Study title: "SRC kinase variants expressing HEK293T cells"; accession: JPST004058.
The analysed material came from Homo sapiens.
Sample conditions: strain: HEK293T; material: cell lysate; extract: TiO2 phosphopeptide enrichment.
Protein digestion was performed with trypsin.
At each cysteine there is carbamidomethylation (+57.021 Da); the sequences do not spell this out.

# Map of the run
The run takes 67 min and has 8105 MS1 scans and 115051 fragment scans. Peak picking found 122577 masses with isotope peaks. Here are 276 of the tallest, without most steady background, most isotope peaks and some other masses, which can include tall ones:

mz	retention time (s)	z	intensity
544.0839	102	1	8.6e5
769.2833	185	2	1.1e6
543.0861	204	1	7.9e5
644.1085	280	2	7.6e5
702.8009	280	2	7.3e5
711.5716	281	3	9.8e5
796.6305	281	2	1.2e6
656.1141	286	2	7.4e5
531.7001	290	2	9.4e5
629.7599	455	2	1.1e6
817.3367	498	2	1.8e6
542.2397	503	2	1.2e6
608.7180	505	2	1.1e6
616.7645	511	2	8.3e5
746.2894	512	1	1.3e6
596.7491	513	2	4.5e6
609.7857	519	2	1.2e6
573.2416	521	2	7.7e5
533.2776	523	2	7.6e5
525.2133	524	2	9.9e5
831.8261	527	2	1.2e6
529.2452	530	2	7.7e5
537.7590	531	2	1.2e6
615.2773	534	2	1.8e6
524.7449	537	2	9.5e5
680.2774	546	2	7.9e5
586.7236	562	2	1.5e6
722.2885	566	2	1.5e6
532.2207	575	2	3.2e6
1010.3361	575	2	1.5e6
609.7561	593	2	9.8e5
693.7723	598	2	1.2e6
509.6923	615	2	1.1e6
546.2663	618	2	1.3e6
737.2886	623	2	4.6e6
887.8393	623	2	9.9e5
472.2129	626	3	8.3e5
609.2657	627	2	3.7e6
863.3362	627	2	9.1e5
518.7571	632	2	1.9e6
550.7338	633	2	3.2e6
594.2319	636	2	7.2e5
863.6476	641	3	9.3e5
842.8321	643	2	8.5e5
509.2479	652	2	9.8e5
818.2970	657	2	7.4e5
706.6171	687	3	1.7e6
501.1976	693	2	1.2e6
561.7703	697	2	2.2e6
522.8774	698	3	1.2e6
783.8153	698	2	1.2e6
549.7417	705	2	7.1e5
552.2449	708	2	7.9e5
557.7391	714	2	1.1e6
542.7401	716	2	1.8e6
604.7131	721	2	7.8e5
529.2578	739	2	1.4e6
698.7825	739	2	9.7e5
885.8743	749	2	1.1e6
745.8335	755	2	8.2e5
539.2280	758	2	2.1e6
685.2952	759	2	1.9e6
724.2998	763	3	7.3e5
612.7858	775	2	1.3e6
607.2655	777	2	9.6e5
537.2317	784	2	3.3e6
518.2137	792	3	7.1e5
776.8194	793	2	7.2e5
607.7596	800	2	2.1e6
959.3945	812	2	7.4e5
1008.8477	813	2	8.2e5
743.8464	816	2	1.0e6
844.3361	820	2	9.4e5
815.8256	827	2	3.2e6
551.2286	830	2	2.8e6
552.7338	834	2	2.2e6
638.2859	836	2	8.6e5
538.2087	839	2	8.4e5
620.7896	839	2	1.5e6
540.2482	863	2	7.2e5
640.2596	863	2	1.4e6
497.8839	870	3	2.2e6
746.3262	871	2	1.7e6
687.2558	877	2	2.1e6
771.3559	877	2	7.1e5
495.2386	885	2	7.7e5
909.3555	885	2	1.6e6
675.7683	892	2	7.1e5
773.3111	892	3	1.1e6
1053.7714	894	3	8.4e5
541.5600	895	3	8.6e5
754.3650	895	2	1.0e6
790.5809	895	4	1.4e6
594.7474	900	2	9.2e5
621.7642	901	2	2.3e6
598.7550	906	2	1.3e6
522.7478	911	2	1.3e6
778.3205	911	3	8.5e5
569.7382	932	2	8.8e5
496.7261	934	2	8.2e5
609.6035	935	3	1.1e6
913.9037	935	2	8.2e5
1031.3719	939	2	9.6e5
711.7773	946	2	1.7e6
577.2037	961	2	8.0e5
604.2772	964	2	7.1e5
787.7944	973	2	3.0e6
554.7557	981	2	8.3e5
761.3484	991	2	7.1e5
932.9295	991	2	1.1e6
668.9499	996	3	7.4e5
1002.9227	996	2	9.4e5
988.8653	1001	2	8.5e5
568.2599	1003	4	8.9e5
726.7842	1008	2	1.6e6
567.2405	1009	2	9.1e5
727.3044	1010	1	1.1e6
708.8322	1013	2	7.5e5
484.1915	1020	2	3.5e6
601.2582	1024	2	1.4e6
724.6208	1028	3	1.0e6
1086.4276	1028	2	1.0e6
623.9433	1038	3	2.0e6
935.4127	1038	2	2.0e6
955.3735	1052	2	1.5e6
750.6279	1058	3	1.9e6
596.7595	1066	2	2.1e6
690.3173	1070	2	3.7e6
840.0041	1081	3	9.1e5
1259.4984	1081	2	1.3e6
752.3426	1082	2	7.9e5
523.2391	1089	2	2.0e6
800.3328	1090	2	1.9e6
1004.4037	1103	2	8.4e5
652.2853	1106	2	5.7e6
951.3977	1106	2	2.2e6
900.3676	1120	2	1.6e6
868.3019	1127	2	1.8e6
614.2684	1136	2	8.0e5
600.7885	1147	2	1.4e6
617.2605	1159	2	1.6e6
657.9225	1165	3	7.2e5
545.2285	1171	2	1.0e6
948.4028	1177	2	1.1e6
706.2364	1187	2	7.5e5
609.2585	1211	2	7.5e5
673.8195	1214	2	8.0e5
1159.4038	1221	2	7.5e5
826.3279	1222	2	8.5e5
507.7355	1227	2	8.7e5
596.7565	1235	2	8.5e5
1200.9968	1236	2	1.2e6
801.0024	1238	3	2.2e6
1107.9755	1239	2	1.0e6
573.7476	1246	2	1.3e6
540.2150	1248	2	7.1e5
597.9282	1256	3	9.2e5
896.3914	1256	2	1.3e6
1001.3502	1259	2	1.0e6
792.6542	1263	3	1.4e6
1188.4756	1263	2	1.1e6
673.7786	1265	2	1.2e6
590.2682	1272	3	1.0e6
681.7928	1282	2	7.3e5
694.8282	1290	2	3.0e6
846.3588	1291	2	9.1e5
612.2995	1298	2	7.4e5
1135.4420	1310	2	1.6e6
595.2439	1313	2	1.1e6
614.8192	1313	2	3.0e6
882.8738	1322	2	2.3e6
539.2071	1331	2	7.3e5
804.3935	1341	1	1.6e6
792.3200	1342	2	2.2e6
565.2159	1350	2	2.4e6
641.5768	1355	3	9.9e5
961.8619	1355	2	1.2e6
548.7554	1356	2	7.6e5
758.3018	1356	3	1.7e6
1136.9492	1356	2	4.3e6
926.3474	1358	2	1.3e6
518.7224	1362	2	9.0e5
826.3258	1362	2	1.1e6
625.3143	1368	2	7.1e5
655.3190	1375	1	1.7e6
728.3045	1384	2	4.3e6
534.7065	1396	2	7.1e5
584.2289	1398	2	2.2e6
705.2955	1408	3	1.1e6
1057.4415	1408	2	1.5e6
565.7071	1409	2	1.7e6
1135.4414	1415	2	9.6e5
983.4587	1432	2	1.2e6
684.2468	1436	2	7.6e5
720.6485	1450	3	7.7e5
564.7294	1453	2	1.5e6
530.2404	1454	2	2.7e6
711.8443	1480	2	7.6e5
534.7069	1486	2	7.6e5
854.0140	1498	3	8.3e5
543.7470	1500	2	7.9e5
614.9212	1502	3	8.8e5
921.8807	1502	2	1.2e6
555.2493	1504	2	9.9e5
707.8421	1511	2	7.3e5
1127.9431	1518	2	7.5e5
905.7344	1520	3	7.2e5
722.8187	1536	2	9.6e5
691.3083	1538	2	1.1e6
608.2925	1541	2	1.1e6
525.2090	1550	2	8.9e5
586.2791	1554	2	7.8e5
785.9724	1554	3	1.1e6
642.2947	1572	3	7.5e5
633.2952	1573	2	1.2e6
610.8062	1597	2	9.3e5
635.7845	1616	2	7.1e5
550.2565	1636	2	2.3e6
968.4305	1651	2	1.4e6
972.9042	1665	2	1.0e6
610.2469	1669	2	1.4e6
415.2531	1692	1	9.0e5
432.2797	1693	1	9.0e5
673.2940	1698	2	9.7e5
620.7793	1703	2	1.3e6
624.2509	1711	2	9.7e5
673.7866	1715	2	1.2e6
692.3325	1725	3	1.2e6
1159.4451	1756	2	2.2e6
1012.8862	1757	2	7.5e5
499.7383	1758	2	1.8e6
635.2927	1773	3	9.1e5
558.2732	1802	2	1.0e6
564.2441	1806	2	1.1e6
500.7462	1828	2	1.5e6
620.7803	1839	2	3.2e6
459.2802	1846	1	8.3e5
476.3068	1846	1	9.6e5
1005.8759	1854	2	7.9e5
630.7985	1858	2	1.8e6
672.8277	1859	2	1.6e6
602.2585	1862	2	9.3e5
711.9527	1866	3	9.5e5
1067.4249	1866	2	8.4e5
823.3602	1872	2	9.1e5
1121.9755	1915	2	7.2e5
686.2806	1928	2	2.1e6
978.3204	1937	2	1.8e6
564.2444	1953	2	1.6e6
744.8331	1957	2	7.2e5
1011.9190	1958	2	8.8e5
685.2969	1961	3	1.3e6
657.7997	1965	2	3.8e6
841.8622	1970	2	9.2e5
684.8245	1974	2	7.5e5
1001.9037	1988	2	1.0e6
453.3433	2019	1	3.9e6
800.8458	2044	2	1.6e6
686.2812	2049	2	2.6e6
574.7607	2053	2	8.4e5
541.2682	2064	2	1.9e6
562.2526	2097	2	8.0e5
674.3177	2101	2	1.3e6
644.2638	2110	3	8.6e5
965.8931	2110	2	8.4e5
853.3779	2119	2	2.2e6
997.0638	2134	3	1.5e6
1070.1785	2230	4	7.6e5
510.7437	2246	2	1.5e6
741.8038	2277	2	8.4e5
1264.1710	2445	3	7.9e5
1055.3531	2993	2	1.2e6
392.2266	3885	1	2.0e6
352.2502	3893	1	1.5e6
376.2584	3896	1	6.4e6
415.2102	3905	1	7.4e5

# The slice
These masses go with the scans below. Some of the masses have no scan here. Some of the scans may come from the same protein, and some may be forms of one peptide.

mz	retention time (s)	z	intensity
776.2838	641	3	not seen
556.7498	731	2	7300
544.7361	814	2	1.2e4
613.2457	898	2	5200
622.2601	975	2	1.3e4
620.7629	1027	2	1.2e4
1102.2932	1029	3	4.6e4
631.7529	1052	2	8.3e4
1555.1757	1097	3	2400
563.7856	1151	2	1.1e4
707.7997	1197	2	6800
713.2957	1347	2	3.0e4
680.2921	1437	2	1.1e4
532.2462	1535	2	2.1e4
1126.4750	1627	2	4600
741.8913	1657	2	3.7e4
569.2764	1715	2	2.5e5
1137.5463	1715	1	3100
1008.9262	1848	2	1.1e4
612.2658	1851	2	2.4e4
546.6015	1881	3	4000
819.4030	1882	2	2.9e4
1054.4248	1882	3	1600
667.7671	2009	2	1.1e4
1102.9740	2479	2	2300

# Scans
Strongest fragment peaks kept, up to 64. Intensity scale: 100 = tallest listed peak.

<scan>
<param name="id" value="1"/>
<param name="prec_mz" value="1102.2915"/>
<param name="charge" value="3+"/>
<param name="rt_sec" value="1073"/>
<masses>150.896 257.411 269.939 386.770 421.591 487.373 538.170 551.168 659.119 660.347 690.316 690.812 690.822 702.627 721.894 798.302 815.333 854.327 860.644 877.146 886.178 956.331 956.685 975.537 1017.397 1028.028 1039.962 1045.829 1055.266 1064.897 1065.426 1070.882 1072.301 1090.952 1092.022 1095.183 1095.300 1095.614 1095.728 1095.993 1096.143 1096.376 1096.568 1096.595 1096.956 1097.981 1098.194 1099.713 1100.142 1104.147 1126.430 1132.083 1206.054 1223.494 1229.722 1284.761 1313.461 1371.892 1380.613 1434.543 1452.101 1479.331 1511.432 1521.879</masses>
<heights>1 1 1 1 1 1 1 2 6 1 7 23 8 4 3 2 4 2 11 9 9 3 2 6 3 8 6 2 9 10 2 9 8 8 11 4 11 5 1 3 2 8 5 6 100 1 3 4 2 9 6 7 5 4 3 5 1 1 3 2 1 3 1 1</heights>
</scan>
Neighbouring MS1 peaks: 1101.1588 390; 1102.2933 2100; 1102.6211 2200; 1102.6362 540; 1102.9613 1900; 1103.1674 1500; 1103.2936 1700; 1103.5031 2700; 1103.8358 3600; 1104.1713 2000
Identified fragments: -
ID: no reliable match

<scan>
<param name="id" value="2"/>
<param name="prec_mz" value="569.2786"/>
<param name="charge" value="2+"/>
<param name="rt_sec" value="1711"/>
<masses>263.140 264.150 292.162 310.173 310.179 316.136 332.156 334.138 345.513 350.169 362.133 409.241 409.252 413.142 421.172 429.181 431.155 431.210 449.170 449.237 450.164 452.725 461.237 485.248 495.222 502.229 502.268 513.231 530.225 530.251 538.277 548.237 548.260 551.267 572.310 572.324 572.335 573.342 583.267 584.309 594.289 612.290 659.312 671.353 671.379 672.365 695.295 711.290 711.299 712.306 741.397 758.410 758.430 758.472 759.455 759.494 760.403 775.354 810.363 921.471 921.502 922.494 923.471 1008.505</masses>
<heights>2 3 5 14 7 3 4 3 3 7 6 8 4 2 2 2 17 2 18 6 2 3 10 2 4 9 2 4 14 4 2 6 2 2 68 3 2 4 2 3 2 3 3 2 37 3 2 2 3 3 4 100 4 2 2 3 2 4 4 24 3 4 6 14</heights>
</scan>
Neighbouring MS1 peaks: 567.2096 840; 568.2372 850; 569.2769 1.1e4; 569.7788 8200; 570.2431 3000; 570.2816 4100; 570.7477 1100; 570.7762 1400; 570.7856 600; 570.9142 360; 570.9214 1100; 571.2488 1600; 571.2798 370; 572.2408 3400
Identified fragments: y2 (310.179); y3 (409.241); y4 (572.310); y5 (671.379); y6 (758.410); y7 (921.471); y7^2 (461.237); y8 (1008.505); y7-NH3^2 (452.725); b3-H2O (362.133); b4-H2O (449.170); b5-H2O (548.237); b6-H2O (711.299); b7-H2O (810.363); internal VY (263.140); internal YSV (350.169); internal SVYV (449.237); internal YSVY (513.231)
ID: ESYSVYVYK
Reliability: secure
Next best: n/a

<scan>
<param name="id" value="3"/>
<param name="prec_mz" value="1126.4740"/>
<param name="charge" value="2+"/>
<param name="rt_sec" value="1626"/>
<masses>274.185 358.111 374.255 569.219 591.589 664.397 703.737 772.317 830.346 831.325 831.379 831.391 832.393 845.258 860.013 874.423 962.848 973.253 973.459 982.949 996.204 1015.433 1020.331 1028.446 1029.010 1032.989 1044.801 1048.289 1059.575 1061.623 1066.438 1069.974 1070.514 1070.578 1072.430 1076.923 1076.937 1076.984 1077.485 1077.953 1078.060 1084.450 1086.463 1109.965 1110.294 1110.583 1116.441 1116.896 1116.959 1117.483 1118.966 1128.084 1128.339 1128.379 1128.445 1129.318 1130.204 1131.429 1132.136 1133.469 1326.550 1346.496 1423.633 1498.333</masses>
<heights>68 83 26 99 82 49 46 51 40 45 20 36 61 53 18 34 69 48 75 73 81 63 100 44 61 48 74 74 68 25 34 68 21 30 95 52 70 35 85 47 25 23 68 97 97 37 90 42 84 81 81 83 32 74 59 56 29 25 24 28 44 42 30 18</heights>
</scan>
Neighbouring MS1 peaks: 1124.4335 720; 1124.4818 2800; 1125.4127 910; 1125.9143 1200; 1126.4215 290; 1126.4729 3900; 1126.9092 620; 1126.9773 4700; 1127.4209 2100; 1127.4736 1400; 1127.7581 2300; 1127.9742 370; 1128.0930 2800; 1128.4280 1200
Identified fragments: y2 (274.185); y6 (664.397); y7 (831.391); y9 (973.459); y10 (1070.514); y13 (1423.633); y19^2 (982.949); b8 (772.317); y11-H3PO4 (1059.575); b12-H3PO4 (1084.450); prec-H3PO4^2 (1077.485); prec-H2O^2 (1117.483)
ID: GDDLGAQDGVS[Phospho]SPAAS[Phospho]PGHVVR
Reliability: probable
Next best: GDDLGAQDGVSS[Phospho]PAAS[Phospho]PGHVVR, outside chance

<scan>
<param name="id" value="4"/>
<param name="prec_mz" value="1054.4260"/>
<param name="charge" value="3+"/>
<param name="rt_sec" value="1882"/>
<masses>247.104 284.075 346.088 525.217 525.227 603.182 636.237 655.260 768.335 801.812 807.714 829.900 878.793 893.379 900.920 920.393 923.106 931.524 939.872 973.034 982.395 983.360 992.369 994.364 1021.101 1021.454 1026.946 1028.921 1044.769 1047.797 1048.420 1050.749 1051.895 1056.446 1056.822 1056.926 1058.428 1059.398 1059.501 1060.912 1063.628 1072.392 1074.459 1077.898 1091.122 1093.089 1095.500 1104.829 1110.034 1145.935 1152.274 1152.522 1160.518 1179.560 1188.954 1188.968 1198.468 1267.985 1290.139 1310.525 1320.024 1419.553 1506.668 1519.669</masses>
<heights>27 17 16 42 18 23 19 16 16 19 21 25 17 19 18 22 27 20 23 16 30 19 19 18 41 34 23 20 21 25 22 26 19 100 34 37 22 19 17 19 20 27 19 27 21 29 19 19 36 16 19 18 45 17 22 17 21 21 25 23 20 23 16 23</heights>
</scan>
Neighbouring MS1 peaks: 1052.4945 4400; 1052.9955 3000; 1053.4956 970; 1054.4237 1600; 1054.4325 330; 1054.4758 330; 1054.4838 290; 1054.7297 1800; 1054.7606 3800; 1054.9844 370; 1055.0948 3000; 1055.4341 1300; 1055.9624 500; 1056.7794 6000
Identified fragments: y4 (525.217); y16^2 (992.369); y18^2 (1077.898); b14 (1519.669); y5-H2O (636.237); y16-H2O^2 (983.360); b11-H2O (1160.518); b18-H2O^2 (1059.398); b21-H2O^2 (1188.954); b23-NH3^2 (1310.525); b25-NH3^2 (1419.553); prec-H2O^3 (1048.420)
ID: EPVTSNLHEGNPEDDY[Phospho]EETSALEMSCK
Reliability: uncertain
Next best: n/a

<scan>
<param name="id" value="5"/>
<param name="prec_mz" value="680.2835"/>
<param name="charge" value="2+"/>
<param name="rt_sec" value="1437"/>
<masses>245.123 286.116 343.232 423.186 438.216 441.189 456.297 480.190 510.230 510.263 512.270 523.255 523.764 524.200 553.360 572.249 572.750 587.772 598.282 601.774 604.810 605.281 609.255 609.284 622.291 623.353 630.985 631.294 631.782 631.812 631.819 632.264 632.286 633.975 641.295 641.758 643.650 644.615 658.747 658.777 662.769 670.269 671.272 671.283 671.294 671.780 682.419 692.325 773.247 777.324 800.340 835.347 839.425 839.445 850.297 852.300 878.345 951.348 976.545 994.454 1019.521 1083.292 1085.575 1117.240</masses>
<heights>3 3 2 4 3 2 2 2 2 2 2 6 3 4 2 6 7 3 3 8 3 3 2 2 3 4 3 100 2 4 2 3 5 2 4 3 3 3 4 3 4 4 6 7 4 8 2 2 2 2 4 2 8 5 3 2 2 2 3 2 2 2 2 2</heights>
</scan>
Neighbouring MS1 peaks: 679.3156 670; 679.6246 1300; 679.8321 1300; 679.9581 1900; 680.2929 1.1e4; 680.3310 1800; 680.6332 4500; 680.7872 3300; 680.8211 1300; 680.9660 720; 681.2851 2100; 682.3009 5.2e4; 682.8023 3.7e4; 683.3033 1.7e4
Identified fragments: y4 (510.263); y5 (623.353); y7 (839.425); y9^2 (572.249); b7 (850.297); b8 (951.348); y2-NH3 (245.123); y9-H3PO4^2 (523.255); y10-H3PO4^2 (587.772); prec-H3PO4^2 (631.294); prec-H2O^2 (671.272); y9^2 13C (572.750); prec-H2O^2 13C (671.780)
ID: SES[Phospho]HTDLTFSR
Reliability: secure
Next best: n/a

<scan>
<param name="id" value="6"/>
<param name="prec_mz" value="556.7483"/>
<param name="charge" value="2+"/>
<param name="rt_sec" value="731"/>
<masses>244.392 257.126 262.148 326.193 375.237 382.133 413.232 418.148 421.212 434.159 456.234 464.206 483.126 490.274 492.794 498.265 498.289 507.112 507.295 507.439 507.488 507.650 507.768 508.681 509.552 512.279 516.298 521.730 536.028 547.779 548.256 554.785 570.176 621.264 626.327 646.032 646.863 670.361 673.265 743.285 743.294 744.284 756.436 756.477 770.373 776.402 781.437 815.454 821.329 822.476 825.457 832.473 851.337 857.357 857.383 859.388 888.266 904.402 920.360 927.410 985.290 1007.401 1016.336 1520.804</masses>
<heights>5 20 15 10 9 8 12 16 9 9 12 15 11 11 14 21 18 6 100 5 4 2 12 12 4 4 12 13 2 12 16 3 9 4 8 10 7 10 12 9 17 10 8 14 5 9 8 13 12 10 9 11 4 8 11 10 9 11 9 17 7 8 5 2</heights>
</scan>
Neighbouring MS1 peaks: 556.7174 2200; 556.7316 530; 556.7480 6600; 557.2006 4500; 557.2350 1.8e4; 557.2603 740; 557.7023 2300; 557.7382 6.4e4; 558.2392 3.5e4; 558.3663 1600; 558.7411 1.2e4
Identified fragments: y2 (262.148); y5 (743.285); y7 (927.410); y7^2 (464.206); b3 (257.126); b7 (851.337); b8-H2O (920.360); prec-H3PO4^2 (507.768)
ID: ANALY[Phospho]THSR
Reliability: probable
Next best: n/a

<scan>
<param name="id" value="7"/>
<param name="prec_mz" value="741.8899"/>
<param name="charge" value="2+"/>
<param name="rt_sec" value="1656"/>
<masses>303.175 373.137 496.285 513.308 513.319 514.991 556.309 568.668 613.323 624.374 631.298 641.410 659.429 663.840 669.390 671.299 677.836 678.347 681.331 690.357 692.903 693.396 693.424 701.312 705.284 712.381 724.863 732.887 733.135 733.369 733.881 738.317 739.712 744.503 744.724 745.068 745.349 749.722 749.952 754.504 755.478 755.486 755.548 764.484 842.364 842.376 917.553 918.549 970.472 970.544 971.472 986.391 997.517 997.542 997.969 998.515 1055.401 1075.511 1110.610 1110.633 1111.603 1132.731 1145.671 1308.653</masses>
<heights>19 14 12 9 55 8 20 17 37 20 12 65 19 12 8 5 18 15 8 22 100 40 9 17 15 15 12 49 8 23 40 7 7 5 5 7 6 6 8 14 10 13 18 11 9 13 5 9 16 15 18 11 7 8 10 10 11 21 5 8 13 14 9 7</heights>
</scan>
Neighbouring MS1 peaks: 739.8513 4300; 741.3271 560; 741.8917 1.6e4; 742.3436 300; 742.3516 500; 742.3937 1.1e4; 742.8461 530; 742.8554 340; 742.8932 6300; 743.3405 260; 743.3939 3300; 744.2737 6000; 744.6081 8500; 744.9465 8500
Identified fragments: y2 (303.175); y4 (513.319); y5 (641.410); y6 (754.504); y7 (997.517); y8 (1110.610); y9^2 (613.323); y10^2 (677.836); b6 (842.364); b7 (970.472); b10 (1308.653); y4-NH3 (496.285); y5-NH3 (624.374); prec-H3PO4^2 (692.903); prec-H2O^2 (732.887); prec-NH3^2 (733.369); b7 13C (971.472)
ID: KEDLY[Phospho]LKPIQR
Reliability: secure
Next best: n/a

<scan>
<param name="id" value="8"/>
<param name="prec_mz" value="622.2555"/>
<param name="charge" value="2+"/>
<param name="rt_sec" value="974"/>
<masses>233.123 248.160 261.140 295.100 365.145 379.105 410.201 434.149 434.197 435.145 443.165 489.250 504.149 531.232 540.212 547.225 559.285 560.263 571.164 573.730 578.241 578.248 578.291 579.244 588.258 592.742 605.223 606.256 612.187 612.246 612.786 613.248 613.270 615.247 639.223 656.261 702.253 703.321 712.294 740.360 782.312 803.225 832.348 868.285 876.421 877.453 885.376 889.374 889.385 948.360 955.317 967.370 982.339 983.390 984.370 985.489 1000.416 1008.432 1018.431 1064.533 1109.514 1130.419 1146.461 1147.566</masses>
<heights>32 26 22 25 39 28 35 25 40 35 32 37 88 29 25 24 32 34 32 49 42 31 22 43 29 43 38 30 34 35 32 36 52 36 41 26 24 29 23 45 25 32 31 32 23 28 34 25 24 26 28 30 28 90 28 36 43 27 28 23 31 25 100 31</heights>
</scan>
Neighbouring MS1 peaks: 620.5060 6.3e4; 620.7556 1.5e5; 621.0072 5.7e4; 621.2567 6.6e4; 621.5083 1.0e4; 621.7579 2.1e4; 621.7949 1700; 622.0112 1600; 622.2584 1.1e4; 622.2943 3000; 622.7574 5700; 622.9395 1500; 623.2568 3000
Identified fragments: y2 (248.160); y6 (740.360); y7 (983.390); y8 (1146.461); y8^2 (573.730); b3 (504.149); b6 (868.285); y5-H2O (559.285); y5-NH3 (560.263); prec-H2O^2 (613.248); internal YNS (365.145)
ID: PYY[Phospho]YNSQTK
Reliability: secure
Next best: n/a

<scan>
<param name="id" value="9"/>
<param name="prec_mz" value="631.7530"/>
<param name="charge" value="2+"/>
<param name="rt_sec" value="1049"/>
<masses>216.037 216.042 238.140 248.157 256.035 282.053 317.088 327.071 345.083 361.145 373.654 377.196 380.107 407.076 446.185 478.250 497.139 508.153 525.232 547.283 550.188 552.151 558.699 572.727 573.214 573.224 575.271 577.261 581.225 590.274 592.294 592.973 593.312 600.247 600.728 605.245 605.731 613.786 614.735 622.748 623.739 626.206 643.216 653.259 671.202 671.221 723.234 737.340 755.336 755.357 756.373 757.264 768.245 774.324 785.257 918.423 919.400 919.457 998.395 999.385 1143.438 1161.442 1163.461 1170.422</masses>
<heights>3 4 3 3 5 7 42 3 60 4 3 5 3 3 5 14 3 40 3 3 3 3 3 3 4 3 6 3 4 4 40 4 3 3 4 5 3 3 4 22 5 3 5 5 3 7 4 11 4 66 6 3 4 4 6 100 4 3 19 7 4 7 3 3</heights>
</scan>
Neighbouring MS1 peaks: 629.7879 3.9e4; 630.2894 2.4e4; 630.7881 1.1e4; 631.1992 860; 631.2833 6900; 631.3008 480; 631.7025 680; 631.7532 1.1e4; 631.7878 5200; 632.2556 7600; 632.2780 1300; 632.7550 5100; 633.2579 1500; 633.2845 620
Identified fragments: y2 (248.157); y3 (377.196); y4 (478.250); y5 (592.294); y6 (755.357); y7 (918.423); y8 (1161.442); y8^2 (581.225); b2 (345.083); b3 (508.153); b4 (671.202); b5 (785.257); y5-NH3 (575.271); y6-H2O (737.340); y8-H2O (1143.438); b2-H2O (327.071); a2 (317.088); a4 (643.216); prec-H2O^2 (622.748); internal NTET (446.185); immonium Y(ph) (216.042)
ID: TY[Phospho]YYNTETK
Reliability: secure
Next best: n/a

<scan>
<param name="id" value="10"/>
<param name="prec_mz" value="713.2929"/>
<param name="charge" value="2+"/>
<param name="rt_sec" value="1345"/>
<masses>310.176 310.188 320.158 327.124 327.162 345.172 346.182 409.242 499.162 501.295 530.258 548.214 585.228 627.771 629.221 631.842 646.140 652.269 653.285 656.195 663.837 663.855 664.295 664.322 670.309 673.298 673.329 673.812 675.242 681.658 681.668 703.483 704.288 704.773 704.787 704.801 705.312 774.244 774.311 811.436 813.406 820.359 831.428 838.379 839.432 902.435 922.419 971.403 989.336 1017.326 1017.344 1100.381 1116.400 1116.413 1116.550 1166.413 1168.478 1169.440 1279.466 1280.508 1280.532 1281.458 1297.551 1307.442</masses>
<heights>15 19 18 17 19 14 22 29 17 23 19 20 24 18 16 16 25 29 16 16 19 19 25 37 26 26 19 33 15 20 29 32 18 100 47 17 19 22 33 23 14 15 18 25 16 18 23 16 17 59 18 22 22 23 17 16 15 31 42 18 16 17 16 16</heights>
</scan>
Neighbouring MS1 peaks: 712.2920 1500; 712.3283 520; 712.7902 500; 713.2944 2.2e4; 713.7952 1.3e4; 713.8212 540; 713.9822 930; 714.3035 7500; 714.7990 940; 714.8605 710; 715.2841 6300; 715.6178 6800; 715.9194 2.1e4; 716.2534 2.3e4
Identified fragments: y2 (310.176); y3 (409.242); y4 (652.269); y6 (838.379); b3 (345.172); b5 (675.242); b6 (774.311); b7 (1017.344); b8 (1116.400); b9 (1279.466); y6-H2O (820.359); b3-H2O (327.162); a7 (989.336); prec-H3PO4^2 (664.295); prec-H2O^2 (704.288); prec-NH3^2 (704.773)
ID: KESY[Phospho]SVY[Phospho]VYK
Reliability: probable
Next best: KES[Phospho]YSVY[Phospho]VYK, outside chance

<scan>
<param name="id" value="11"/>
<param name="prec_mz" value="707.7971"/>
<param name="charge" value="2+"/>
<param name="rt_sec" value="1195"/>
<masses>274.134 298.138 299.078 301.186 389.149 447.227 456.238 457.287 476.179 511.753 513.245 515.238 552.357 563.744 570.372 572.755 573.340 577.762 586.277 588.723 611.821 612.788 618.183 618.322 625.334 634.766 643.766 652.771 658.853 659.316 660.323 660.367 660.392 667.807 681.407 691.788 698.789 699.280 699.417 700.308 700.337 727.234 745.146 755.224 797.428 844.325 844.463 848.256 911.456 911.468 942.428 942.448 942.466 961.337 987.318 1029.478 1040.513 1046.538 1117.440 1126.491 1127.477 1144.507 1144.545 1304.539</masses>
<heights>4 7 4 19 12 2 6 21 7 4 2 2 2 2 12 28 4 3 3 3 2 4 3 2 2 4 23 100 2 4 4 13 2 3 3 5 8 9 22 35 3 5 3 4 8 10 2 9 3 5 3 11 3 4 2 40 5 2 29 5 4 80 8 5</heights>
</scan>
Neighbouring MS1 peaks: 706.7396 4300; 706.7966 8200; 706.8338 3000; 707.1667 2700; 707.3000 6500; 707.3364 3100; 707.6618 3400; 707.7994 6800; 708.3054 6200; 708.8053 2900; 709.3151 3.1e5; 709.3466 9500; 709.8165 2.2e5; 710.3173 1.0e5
Identified fragments: y5 (573.340); y6 (660.367); y7 (797.428); y8 (911.468); y8^2 (456.238); y9 (1040.513); y10^2 (586.277); b5 (755.224); y8-H2O^2 (447.227); y9-H2O^2 (511.753); y10-NH3^2 (577.762); prec-H2O^2 (698.789); prec-NH3^2 (699.280)
ID: Y[Phospho]MENHSIEGVR
Reliability: probable
Next best: n/a

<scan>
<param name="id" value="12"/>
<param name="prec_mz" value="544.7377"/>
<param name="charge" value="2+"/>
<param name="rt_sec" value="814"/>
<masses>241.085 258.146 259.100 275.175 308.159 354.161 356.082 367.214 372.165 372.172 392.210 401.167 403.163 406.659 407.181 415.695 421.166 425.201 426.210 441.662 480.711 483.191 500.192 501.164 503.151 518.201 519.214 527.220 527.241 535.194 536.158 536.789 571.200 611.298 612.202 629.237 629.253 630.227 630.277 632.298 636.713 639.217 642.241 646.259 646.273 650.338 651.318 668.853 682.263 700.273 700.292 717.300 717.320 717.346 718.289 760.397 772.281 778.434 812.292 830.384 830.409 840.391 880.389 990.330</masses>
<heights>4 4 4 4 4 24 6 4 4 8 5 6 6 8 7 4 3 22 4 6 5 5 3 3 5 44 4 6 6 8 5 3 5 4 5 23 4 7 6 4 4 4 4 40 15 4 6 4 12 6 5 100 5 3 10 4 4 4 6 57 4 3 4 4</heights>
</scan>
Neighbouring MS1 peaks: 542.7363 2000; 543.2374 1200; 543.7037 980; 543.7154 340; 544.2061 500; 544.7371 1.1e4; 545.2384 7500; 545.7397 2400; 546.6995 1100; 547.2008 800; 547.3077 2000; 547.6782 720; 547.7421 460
Identified fragments: y2 (275.175); y3 (518.201); y4 (646.259); y5 (717.300); y6 (830.384); y6^2 (415.695); b3 (372.172); y2-NH3 (258.146); y3-H2O (500.192); y4-NH3 (629.237); y5-NH3 (700.273); y6-NH3^2 (407.181); b2-H2O (241.085); b3-H2O (354.161); b4-H2O (425.201)
ID: EELAQY[Phospho]QK
Reliability: secure
Next best: n/a

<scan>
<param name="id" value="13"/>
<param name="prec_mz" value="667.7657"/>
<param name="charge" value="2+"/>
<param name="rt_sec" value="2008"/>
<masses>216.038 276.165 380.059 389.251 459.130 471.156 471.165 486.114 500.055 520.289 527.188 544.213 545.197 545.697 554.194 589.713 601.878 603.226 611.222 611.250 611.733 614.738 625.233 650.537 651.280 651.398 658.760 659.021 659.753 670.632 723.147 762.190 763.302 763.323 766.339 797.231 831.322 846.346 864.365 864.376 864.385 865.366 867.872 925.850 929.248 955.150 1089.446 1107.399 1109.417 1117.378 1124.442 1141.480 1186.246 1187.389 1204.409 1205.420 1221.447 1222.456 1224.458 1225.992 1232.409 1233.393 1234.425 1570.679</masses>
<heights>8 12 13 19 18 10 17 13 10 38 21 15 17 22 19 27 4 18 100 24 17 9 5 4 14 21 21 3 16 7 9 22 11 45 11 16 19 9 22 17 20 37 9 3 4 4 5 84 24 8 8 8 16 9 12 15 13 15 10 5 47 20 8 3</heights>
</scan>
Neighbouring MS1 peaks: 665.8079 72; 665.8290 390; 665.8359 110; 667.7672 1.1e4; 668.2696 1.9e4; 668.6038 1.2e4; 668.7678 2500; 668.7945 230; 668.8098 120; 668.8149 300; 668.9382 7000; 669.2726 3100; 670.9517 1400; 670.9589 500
Identified fragments: y2 (276.165); y3 (389.251); y4 (520.289); y5 (763.323); y6 (864.365); y7 (1107.399); y7^2 (554.194); y8 (1221.447); y8^2 (611.222); b3 (471.165); y6-H2O (846.346); y7-H2O^2 (545.197); y7-NH3^2 (545.697); y8-NH3 (1204.409); b5-H2O (797.231); b6-NH3 (929.248); prec-H2O^2 (658.760); internal NY[Phospho]T (459.130); y8-NH3 13C (1205.420); y8 13C (1222.456)
ID: INY[Phospho]TY[Phospho]MLTR
Reliability: secure
Next best: n/a

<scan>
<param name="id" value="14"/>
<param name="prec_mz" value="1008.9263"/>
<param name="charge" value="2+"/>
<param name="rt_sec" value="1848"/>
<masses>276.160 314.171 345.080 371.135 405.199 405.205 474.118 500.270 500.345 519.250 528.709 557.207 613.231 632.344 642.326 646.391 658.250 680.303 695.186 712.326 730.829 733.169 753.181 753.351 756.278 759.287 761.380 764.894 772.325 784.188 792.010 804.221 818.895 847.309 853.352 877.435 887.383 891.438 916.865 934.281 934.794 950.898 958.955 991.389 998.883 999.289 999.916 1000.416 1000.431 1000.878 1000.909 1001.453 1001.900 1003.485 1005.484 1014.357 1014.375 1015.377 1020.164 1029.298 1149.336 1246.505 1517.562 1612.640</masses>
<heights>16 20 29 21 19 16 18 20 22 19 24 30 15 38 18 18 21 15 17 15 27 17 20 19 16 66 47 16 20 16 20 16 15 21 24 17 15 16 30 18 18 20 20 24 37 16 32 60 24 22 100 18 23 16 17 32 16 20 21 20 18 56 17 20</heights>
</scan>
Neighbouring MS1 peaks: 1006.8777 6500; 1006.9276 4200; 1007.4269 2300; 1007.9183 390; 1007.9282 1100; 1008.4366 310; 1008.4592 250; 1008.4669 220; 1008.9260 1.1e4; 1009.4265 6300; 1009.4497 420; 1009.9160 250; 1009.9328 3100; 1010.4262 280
Identified fragments: y3 (405.205); y4 (519.250); y5 (632.344); y6 (761.380); y8 (1003.485); y9 (1246.505); y10^2 (680.303); y11^2 (730.829); y13^2 (916.865); b3 (314.171); b4 (557.207); b5 (658.250); b7 (1014.357); b12 (1612.640); prec-H2O^2 (999.916); prec-NH3^2 (1000.416)
ID: ALEY[Phospho]TIY[Phospho]NQELNETR
Reliability: probable
Next best: n/a

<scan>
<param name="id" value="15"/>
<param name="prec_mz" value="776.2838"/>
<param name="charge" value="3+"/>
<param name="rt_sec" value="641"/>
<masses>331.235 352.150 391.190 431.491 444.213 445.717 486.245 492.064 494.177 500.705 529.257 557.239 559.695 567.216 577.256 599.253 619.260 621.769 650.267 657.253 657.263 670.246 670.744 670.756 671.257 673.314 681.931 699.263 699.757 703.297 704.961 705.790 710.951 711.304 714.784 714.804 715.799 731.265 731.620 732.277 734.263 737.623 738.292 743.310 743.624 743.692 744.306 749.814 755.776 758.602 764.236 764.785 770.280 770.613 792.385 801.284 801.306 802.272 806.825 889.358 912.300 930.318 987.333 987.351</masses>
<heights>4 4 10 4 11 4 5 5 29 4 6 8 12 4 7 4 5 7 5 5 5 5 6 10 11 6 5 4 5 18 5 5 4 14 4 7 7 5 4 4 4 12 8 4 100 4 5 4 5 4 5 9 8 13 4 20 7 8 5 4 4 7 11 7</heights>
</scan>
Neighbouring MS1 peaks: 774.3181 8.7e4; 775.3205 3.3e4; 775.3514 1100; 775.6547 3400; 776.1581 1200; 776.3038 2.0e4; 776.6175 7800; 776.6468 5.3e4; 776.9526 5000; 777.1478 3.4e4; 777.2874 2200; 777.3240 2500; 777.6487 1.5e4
Identified fragments: y3 (391.190); y5 (577.256); y7 (801.284); y8 (930.318); y9 (987.333); y9^2 (494.177); b5 (529.257); b7 (673.314); b12^2 (670.756); b13^2 (699.263); y7-H3PO4 (703.297); y7-H3PO4^2 (352.150); y8-H2O (912.300); y9-H3PO4 (889.358); y11-H3PO4^2 (567.216); b11-H3PO4^2 (557.239); b12-H3PO4^2 (621.769); b13-H3PO4^2 (650.267); b14-H3PO4^2 (714.804); b15-H3PO4^2 (743.310); prec-H3PO4^3 (743.624); prec-H2O^3 (770.280); prec-NH3^3 (770.613); b12^2 13C (671.257)
ID: KGDVEGSQS[Phospho]QDEGEGS[Phospho]GESER
Reliability: probable
Next best: KGDVEGS[Phospho]QSQDEGEGS[Phospho]GESER, outside chance

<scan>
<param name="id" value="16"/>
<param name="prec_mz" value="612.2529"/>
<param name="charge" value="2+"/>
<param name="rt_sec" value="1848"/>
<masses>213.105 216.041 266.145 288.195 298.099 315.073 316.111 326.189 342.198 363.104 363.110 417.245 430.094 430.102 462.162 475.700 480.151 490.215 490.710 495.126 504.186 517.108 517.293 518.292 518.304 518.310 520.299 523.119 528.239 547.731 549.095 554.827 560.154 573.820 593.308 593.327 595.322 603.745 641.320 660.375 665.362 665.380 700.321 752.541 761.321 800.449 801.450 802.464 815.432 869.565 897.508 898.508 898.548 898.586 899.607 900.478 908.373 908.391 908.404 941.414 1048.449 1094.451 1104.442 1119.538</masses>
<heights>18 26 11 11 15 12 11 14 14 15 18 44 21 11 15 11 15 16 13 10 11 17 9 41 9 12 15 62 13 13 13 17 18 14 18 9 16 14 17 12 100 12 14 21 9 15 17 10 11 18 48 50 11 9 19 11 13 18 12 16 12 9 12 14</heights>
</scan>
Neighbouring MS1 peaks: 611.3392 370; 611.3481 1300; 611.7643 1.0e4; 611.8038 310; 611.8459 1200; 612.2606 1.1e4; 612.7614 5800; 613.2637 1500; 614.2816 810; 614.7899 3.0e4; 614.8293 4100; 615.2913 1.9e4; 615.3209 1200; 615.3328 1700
Identified fragments: y3 (417.245); y4 (518.292); y5 (665.362); y6 (908.391); y7^2 (490.215); y8 (1094.451); y8^2 (547.731); b3 (316.111); b3-H2O (298.099); prec-NH3^2 (603.745); internal DAY[Phospho] (430.102); immonium Y(ph) (216.041)
ID: EDAY[Phospho]FTEIR
Reliability: secure
Next best: n/a

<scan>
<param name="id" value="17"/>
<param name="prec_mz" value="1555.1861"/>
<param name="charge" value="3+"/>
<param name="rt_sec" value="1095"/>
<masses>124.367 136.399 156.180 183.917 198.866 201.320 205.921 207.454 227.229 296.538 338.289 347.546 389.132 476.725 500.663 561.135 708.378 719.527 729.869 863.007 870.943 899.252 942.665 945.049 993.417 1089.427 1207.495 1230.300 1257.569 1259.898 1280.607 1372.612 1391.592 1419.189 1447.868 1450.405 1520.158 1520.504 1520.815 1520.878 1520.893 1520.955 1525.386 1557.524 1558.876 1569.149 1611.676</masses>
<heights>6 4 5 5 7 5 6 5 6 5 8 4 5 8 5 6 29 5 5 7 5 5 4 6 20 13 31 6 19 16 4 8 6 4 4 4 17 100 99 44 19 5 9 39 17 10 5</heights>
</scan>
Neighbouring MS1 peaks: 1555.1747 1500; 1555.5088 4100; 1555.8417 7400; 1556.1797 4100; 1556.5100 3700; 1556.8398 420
Identified fragments: -
ID: unidentified

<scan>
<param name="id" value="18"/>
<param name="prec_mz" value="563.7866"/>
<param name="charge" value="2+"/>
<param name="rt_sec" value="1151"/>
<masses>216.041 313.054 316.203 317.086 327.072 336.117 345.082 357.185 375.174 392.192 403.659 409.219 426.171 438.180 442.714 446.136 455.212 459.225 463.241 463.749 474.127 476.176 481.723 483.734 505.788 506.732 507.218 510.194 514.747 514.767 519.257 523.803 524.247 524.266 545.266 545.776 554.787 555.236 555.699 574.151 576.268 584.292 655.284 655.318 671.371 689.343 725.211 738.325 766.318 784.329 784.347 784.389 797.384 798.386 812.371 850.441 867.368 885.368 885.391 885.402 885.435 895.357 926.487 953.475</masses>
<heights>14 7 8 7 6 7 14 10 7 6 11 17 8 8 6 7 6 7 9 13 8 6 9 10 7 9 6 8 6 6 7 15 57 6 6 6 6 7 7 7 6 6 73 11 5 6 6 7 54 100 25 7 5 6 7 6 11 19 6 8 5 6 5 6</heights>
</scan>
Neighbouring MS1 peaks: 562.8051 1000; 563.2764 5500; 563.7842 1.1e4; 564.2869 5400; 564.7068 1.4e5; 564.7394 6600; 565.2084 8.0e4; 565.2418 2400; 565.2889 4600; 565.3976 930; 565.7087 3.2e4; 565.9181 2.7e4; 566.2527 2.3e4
Identified fragments: -
ID: no reliable match

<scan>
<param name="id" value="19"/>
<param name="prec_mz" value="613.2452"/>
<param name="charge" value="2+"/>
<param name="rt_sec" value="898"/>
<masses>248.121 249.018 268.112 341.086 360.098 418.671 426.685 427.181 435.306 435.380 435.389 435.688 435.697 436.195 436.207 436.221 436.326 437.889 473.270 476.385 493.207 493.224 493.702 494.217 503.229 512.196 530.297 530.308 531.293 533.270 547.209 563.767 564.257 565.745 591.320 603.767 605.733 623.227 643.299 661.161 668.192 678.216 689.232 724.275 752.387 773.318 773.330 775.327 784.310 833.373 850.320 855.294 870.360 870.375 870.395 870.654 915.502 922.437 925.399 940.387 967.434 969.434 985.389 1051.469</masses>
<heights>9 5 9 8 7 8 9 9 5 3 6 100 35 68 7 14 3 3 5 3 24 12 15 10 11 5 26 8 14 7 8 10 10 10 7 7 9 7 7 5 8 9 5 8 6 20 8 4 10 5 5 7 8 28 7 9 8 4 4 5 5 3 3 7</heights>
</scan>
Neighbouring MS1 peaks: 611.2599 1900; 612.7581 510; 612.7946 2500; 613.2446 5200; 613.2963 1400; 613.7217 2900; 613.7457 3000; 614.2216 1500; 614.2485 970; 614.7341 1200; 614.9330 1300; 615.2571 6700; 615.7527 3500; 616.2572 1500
Identified fragments: y4 (473.270); y5 (530.297); y6 (773.318); y7 (870.375); y7^2 (435.688); y8 (985.389); y8^2 (493.207); y7-H2O^2 (426.685); y7-NH3^2 (427.181); prec-H3PO4^2 (564.257)
ID: [Gln->pyro-Glu]-QEDPY[Phospho]GPQTK
Reliability: secure
Next best: n/a

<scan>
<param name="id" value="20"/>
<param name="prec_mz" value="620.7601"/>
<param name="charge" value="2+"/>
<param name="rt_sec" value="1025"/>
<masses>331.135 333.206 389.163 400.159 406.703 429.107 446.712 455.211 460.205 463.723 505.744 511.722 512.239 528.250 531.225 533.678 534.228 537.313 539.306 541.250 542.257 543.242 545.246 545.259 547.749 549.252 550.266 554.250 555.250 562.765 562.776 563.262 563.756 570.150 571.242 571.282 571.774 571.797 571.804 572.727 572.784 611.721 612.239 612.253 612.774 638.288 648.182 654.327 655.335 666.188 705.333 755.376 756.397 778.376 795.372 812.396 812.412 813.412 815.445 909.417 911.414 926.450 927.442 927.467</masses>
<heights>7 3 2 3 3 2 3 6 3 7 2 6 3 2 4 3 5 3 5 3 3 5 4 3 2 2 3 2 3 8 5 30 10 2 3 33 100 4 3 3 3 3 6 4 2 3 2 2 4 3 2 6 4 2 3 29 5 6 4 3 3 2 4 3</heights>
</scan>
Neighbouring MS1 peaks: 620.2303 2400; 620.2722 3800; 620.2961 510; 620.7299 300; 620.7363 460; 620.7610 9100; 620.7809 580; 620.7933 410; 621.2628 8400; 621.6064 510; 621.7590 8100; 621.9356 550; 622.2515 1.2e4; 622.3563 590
Identified fragments: y4 (539.306); y5 (654.327); y6 (755.376); y7 (812.396); y7^2 (406.703); y8 (926.450); y8^2 (463.723); y7-NH3 (795.372); y8-NH3 (909.417); y8-NH3^2 (455.211); y9-H2O^2 (528.250); b3-H3PO4 (331.135); b5-NH3 (570.150); prec-H3PO4^2 (571.774); prec-NH3^2 (612.239)
ID: S[Phospho]FNGTDNHIR
Reliability: secure
Next best: n/a

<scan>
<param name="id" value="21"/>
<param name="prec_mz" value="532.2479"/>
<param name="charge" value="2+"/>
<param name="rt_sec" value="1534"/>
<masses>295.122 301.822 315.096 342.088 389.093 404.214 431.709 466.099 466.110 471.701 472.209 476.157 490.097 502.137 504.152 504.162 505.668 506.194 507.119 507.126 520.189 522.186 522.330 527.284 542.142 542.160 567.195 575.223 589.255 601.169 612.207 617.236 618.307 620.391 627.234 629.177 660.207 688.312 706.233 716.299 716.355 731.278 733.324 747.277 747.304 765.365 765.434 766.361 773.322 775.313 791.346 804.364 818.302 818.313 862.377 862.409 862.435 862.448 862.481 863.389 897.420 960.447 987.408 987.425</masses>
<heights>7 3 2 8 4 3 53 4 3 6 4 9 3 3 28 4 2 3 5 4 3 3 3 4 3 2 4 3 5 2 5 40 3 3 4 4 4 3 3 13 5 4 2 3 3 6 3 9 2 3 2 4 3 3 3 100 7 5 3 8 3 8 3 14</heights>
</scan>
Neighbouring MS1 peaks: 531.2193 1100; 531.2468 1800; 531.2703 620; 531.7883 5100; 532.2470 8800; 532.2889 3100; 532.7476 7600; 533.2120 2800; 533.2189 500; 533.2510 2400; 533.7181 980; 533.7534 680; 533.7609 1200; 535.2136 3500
Identified fragments: y4 (522.330); y5 (765.365); y6 (862.409); y6^2 (431.709); b4 (542.160); b6 (818.313); internal PY[Phospho]Y (504.152); internal PY[Phospho]YI (617.236)
ID: SNPY[Phospho]YIVK
Reliability: probable
Next best: n/a

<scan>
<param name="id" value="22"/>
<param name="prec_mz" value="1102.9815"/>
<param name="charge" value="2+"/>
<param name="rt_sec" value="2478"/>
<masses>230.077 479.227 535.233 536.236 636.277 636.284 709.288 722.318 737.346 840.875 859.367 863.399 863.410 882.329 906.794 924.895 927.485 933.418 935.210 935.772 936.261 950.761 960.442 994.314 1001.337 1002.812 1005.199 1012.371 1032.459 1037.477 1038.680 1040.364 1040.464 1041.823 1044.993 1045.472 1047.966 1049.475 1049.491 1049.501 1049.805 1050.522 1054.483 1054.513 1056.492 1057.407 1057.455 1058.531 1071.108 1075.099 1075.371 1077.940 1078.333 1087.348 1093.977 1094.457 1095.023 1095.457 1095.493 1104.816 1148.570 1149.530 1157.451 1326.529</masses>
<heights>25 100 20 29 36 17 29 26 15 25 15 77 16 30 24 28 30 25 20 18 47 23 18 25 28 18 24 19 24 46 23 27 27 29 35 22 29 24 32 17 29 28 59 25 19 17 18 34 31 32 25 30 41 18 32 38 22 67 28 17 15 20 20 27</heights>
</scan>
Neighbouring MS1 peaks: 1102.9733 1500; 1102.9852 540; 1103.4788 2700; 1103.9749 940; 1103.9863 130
Identified fragments: y4 (535.233); y5 (636.277); y7 (863.399); y8 (1049.475); y9 (1148.570); b9 (1057.407); y8-NH3 (1032.459); b9-NH3 (1040.364); prec-H2O^2 (1093.977); prec-NH3^2 (1094.457)
ID: QIANSQDGY[Phospho]VWQVTDMNR
Reliability: uncertain
Next best: QIANS[Phospho]QDGYVWQVTDMNR, uncertain

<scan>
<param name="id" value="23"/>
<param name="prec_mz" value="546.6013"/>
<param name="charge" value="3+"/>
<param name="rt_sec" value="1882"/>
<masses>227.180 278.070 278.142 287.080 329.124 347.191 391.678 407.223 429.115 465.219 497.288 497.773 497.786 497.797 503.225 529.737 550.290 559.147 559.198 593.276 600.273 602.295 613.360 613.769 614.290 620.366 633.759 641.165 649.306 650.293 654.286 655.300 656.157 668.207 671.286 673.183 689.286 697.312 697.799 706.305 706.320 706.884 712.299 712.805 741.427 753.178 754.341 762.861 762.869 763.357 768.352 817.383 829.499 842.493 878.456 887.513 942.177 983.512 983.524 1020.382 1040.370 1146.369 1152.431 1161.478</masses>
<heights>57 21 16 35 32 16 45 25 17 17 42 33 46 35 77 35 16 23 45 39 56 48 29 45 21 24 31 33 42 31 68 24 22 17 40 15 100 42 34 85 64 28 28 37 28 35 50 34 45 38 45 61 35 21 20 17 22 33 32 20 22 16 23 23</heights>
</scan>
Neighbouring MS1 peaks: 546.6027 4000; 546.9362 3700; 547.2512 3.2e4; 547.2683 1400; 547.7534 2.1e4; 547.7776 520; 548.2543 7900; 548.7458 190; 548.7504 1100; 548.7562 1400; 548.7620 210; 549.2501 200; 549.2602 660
Identified fragments: y8 (983.512); y9^2 (613.769); y10^2 (649.306); y11^2 (706.320); y12^2 (762.861); b2 (227.180); y11-H2O^2 (697.312); y11-NH3^2 (697.799); y12-NH3^2 (754.341); y12^2 13C (763.357)
ID: LLNAY[Phospho]DEHQTLLK
Reliability: probable
Next best: n/a

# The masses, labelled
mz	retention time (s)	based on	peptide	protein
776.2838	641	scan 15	KGDVEGSQS[Phospho]QDEGEGS[Phospho]GESER (site uncertain)	SMC3
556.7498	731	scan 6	ANALY[Phospho]THSR	FAM83B
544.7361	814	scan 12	EELAQY[Phospho]QK	SMC3
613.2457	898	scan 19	[Gln->pyro-Glu]-QEDPY[Phospho]GPQTK	NKRF
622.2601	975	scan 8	PYY[Phospho]YNSQTK	PRPF40A
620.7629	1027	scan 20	S[Phospho]FNGTDNHIR	FAM83B
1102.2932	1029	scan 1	no label	-
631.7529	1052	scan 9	TY[Phospho]YYNTETK	PRPF40A
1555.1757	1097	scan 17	no label	-
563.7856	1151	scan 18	no label	-
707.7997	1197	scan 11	Y[Phospho]MENHSIEGVR	PRPF39
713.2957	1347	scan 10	KESY[Phospho]SVY[Phospho]VYK (site uncertain)	H2BC12L (or a close relative)
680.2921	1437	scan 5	SES[Phospho]HTDLTFSR	NKRF
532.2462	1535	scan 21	SNPY[Phospho]YIVK	SMC3
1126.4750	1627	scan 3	GDDLGAQDGVS[Phospho]SPAAS[Phospho]PGHVVR (site uncertain)	CDR2L
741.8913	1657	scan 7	KEDLY[Phospho]LKPIQR	EEF2
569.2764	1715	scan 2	ESYSVYVYK	H2BC12L (or a close relative)
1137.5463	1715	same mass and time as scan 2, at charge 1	ESYSVYVYK	H2BC12L (or a close relative)
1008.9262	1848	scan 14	ALEY[Phospho]TIY[Phospho]NQELNETR	SMC3
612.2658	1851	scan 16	EDAY[Phospho]FTEIR	MECOM
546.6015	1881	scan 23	LLNAY[Phospho]DEHQTLLK	PRPF39
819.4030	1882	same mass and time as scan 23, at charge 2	LLNAY[Phospho]DEHQTLLK	PRPF39
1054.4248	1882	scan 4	EPVTSNLHEGNPEDDY[Phospho]EETSALEMSCK (uncertain)	MECOM, if the peptide is right
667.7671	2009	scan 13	INY[Phospho]TY[Phospho]MLTR	NKRF
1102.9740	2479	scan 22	QIANSQDGY[Phospho]VWQVTDMNR (site uncertain)	RO60

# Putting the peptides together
- Scans 2 and 10: 2 peptides of Histone H2B type F-S (H2BC12L, P57053). These scans cover residues 35-44 of its 126 residues. Each could also come from a close relative.
- Scans 5, 13 and 19: 3 peptides of NF-kappa-B-repressing factor (NKRF, O15226). These scans cover residues 72-81, 197-205 and 616-626 of its 690 residues.
- Scans 6 and 20: 2 peptides of Protein FAM83B (FAM83B, Q5T0W9). These scans cover residues 466-475 and 531-539 of its 1011 residues.
- Scans 8 and 9: 2 peptides of Pre-mRNA-processing factor 40 homolog A (PRPF40A, O75400). These scans cover residues 156-164 and 197-205 of its 957 residues.
- Scans 11 and 23: 2 peptides of Pre-mRNA-processing factor 39 (PRPF39, Q86UA1). These scans cover residues 396-406 and 587-599 of its 669 residues.
- Scans 12, 14, 15 and 21: 4 peptides of Structural maintenance of chromosomes protein 3 (SMC3, Q9UQE7). These scans cover residues 133-140, 208-215, 222-236 and 1059-1079 of its 1217 residues.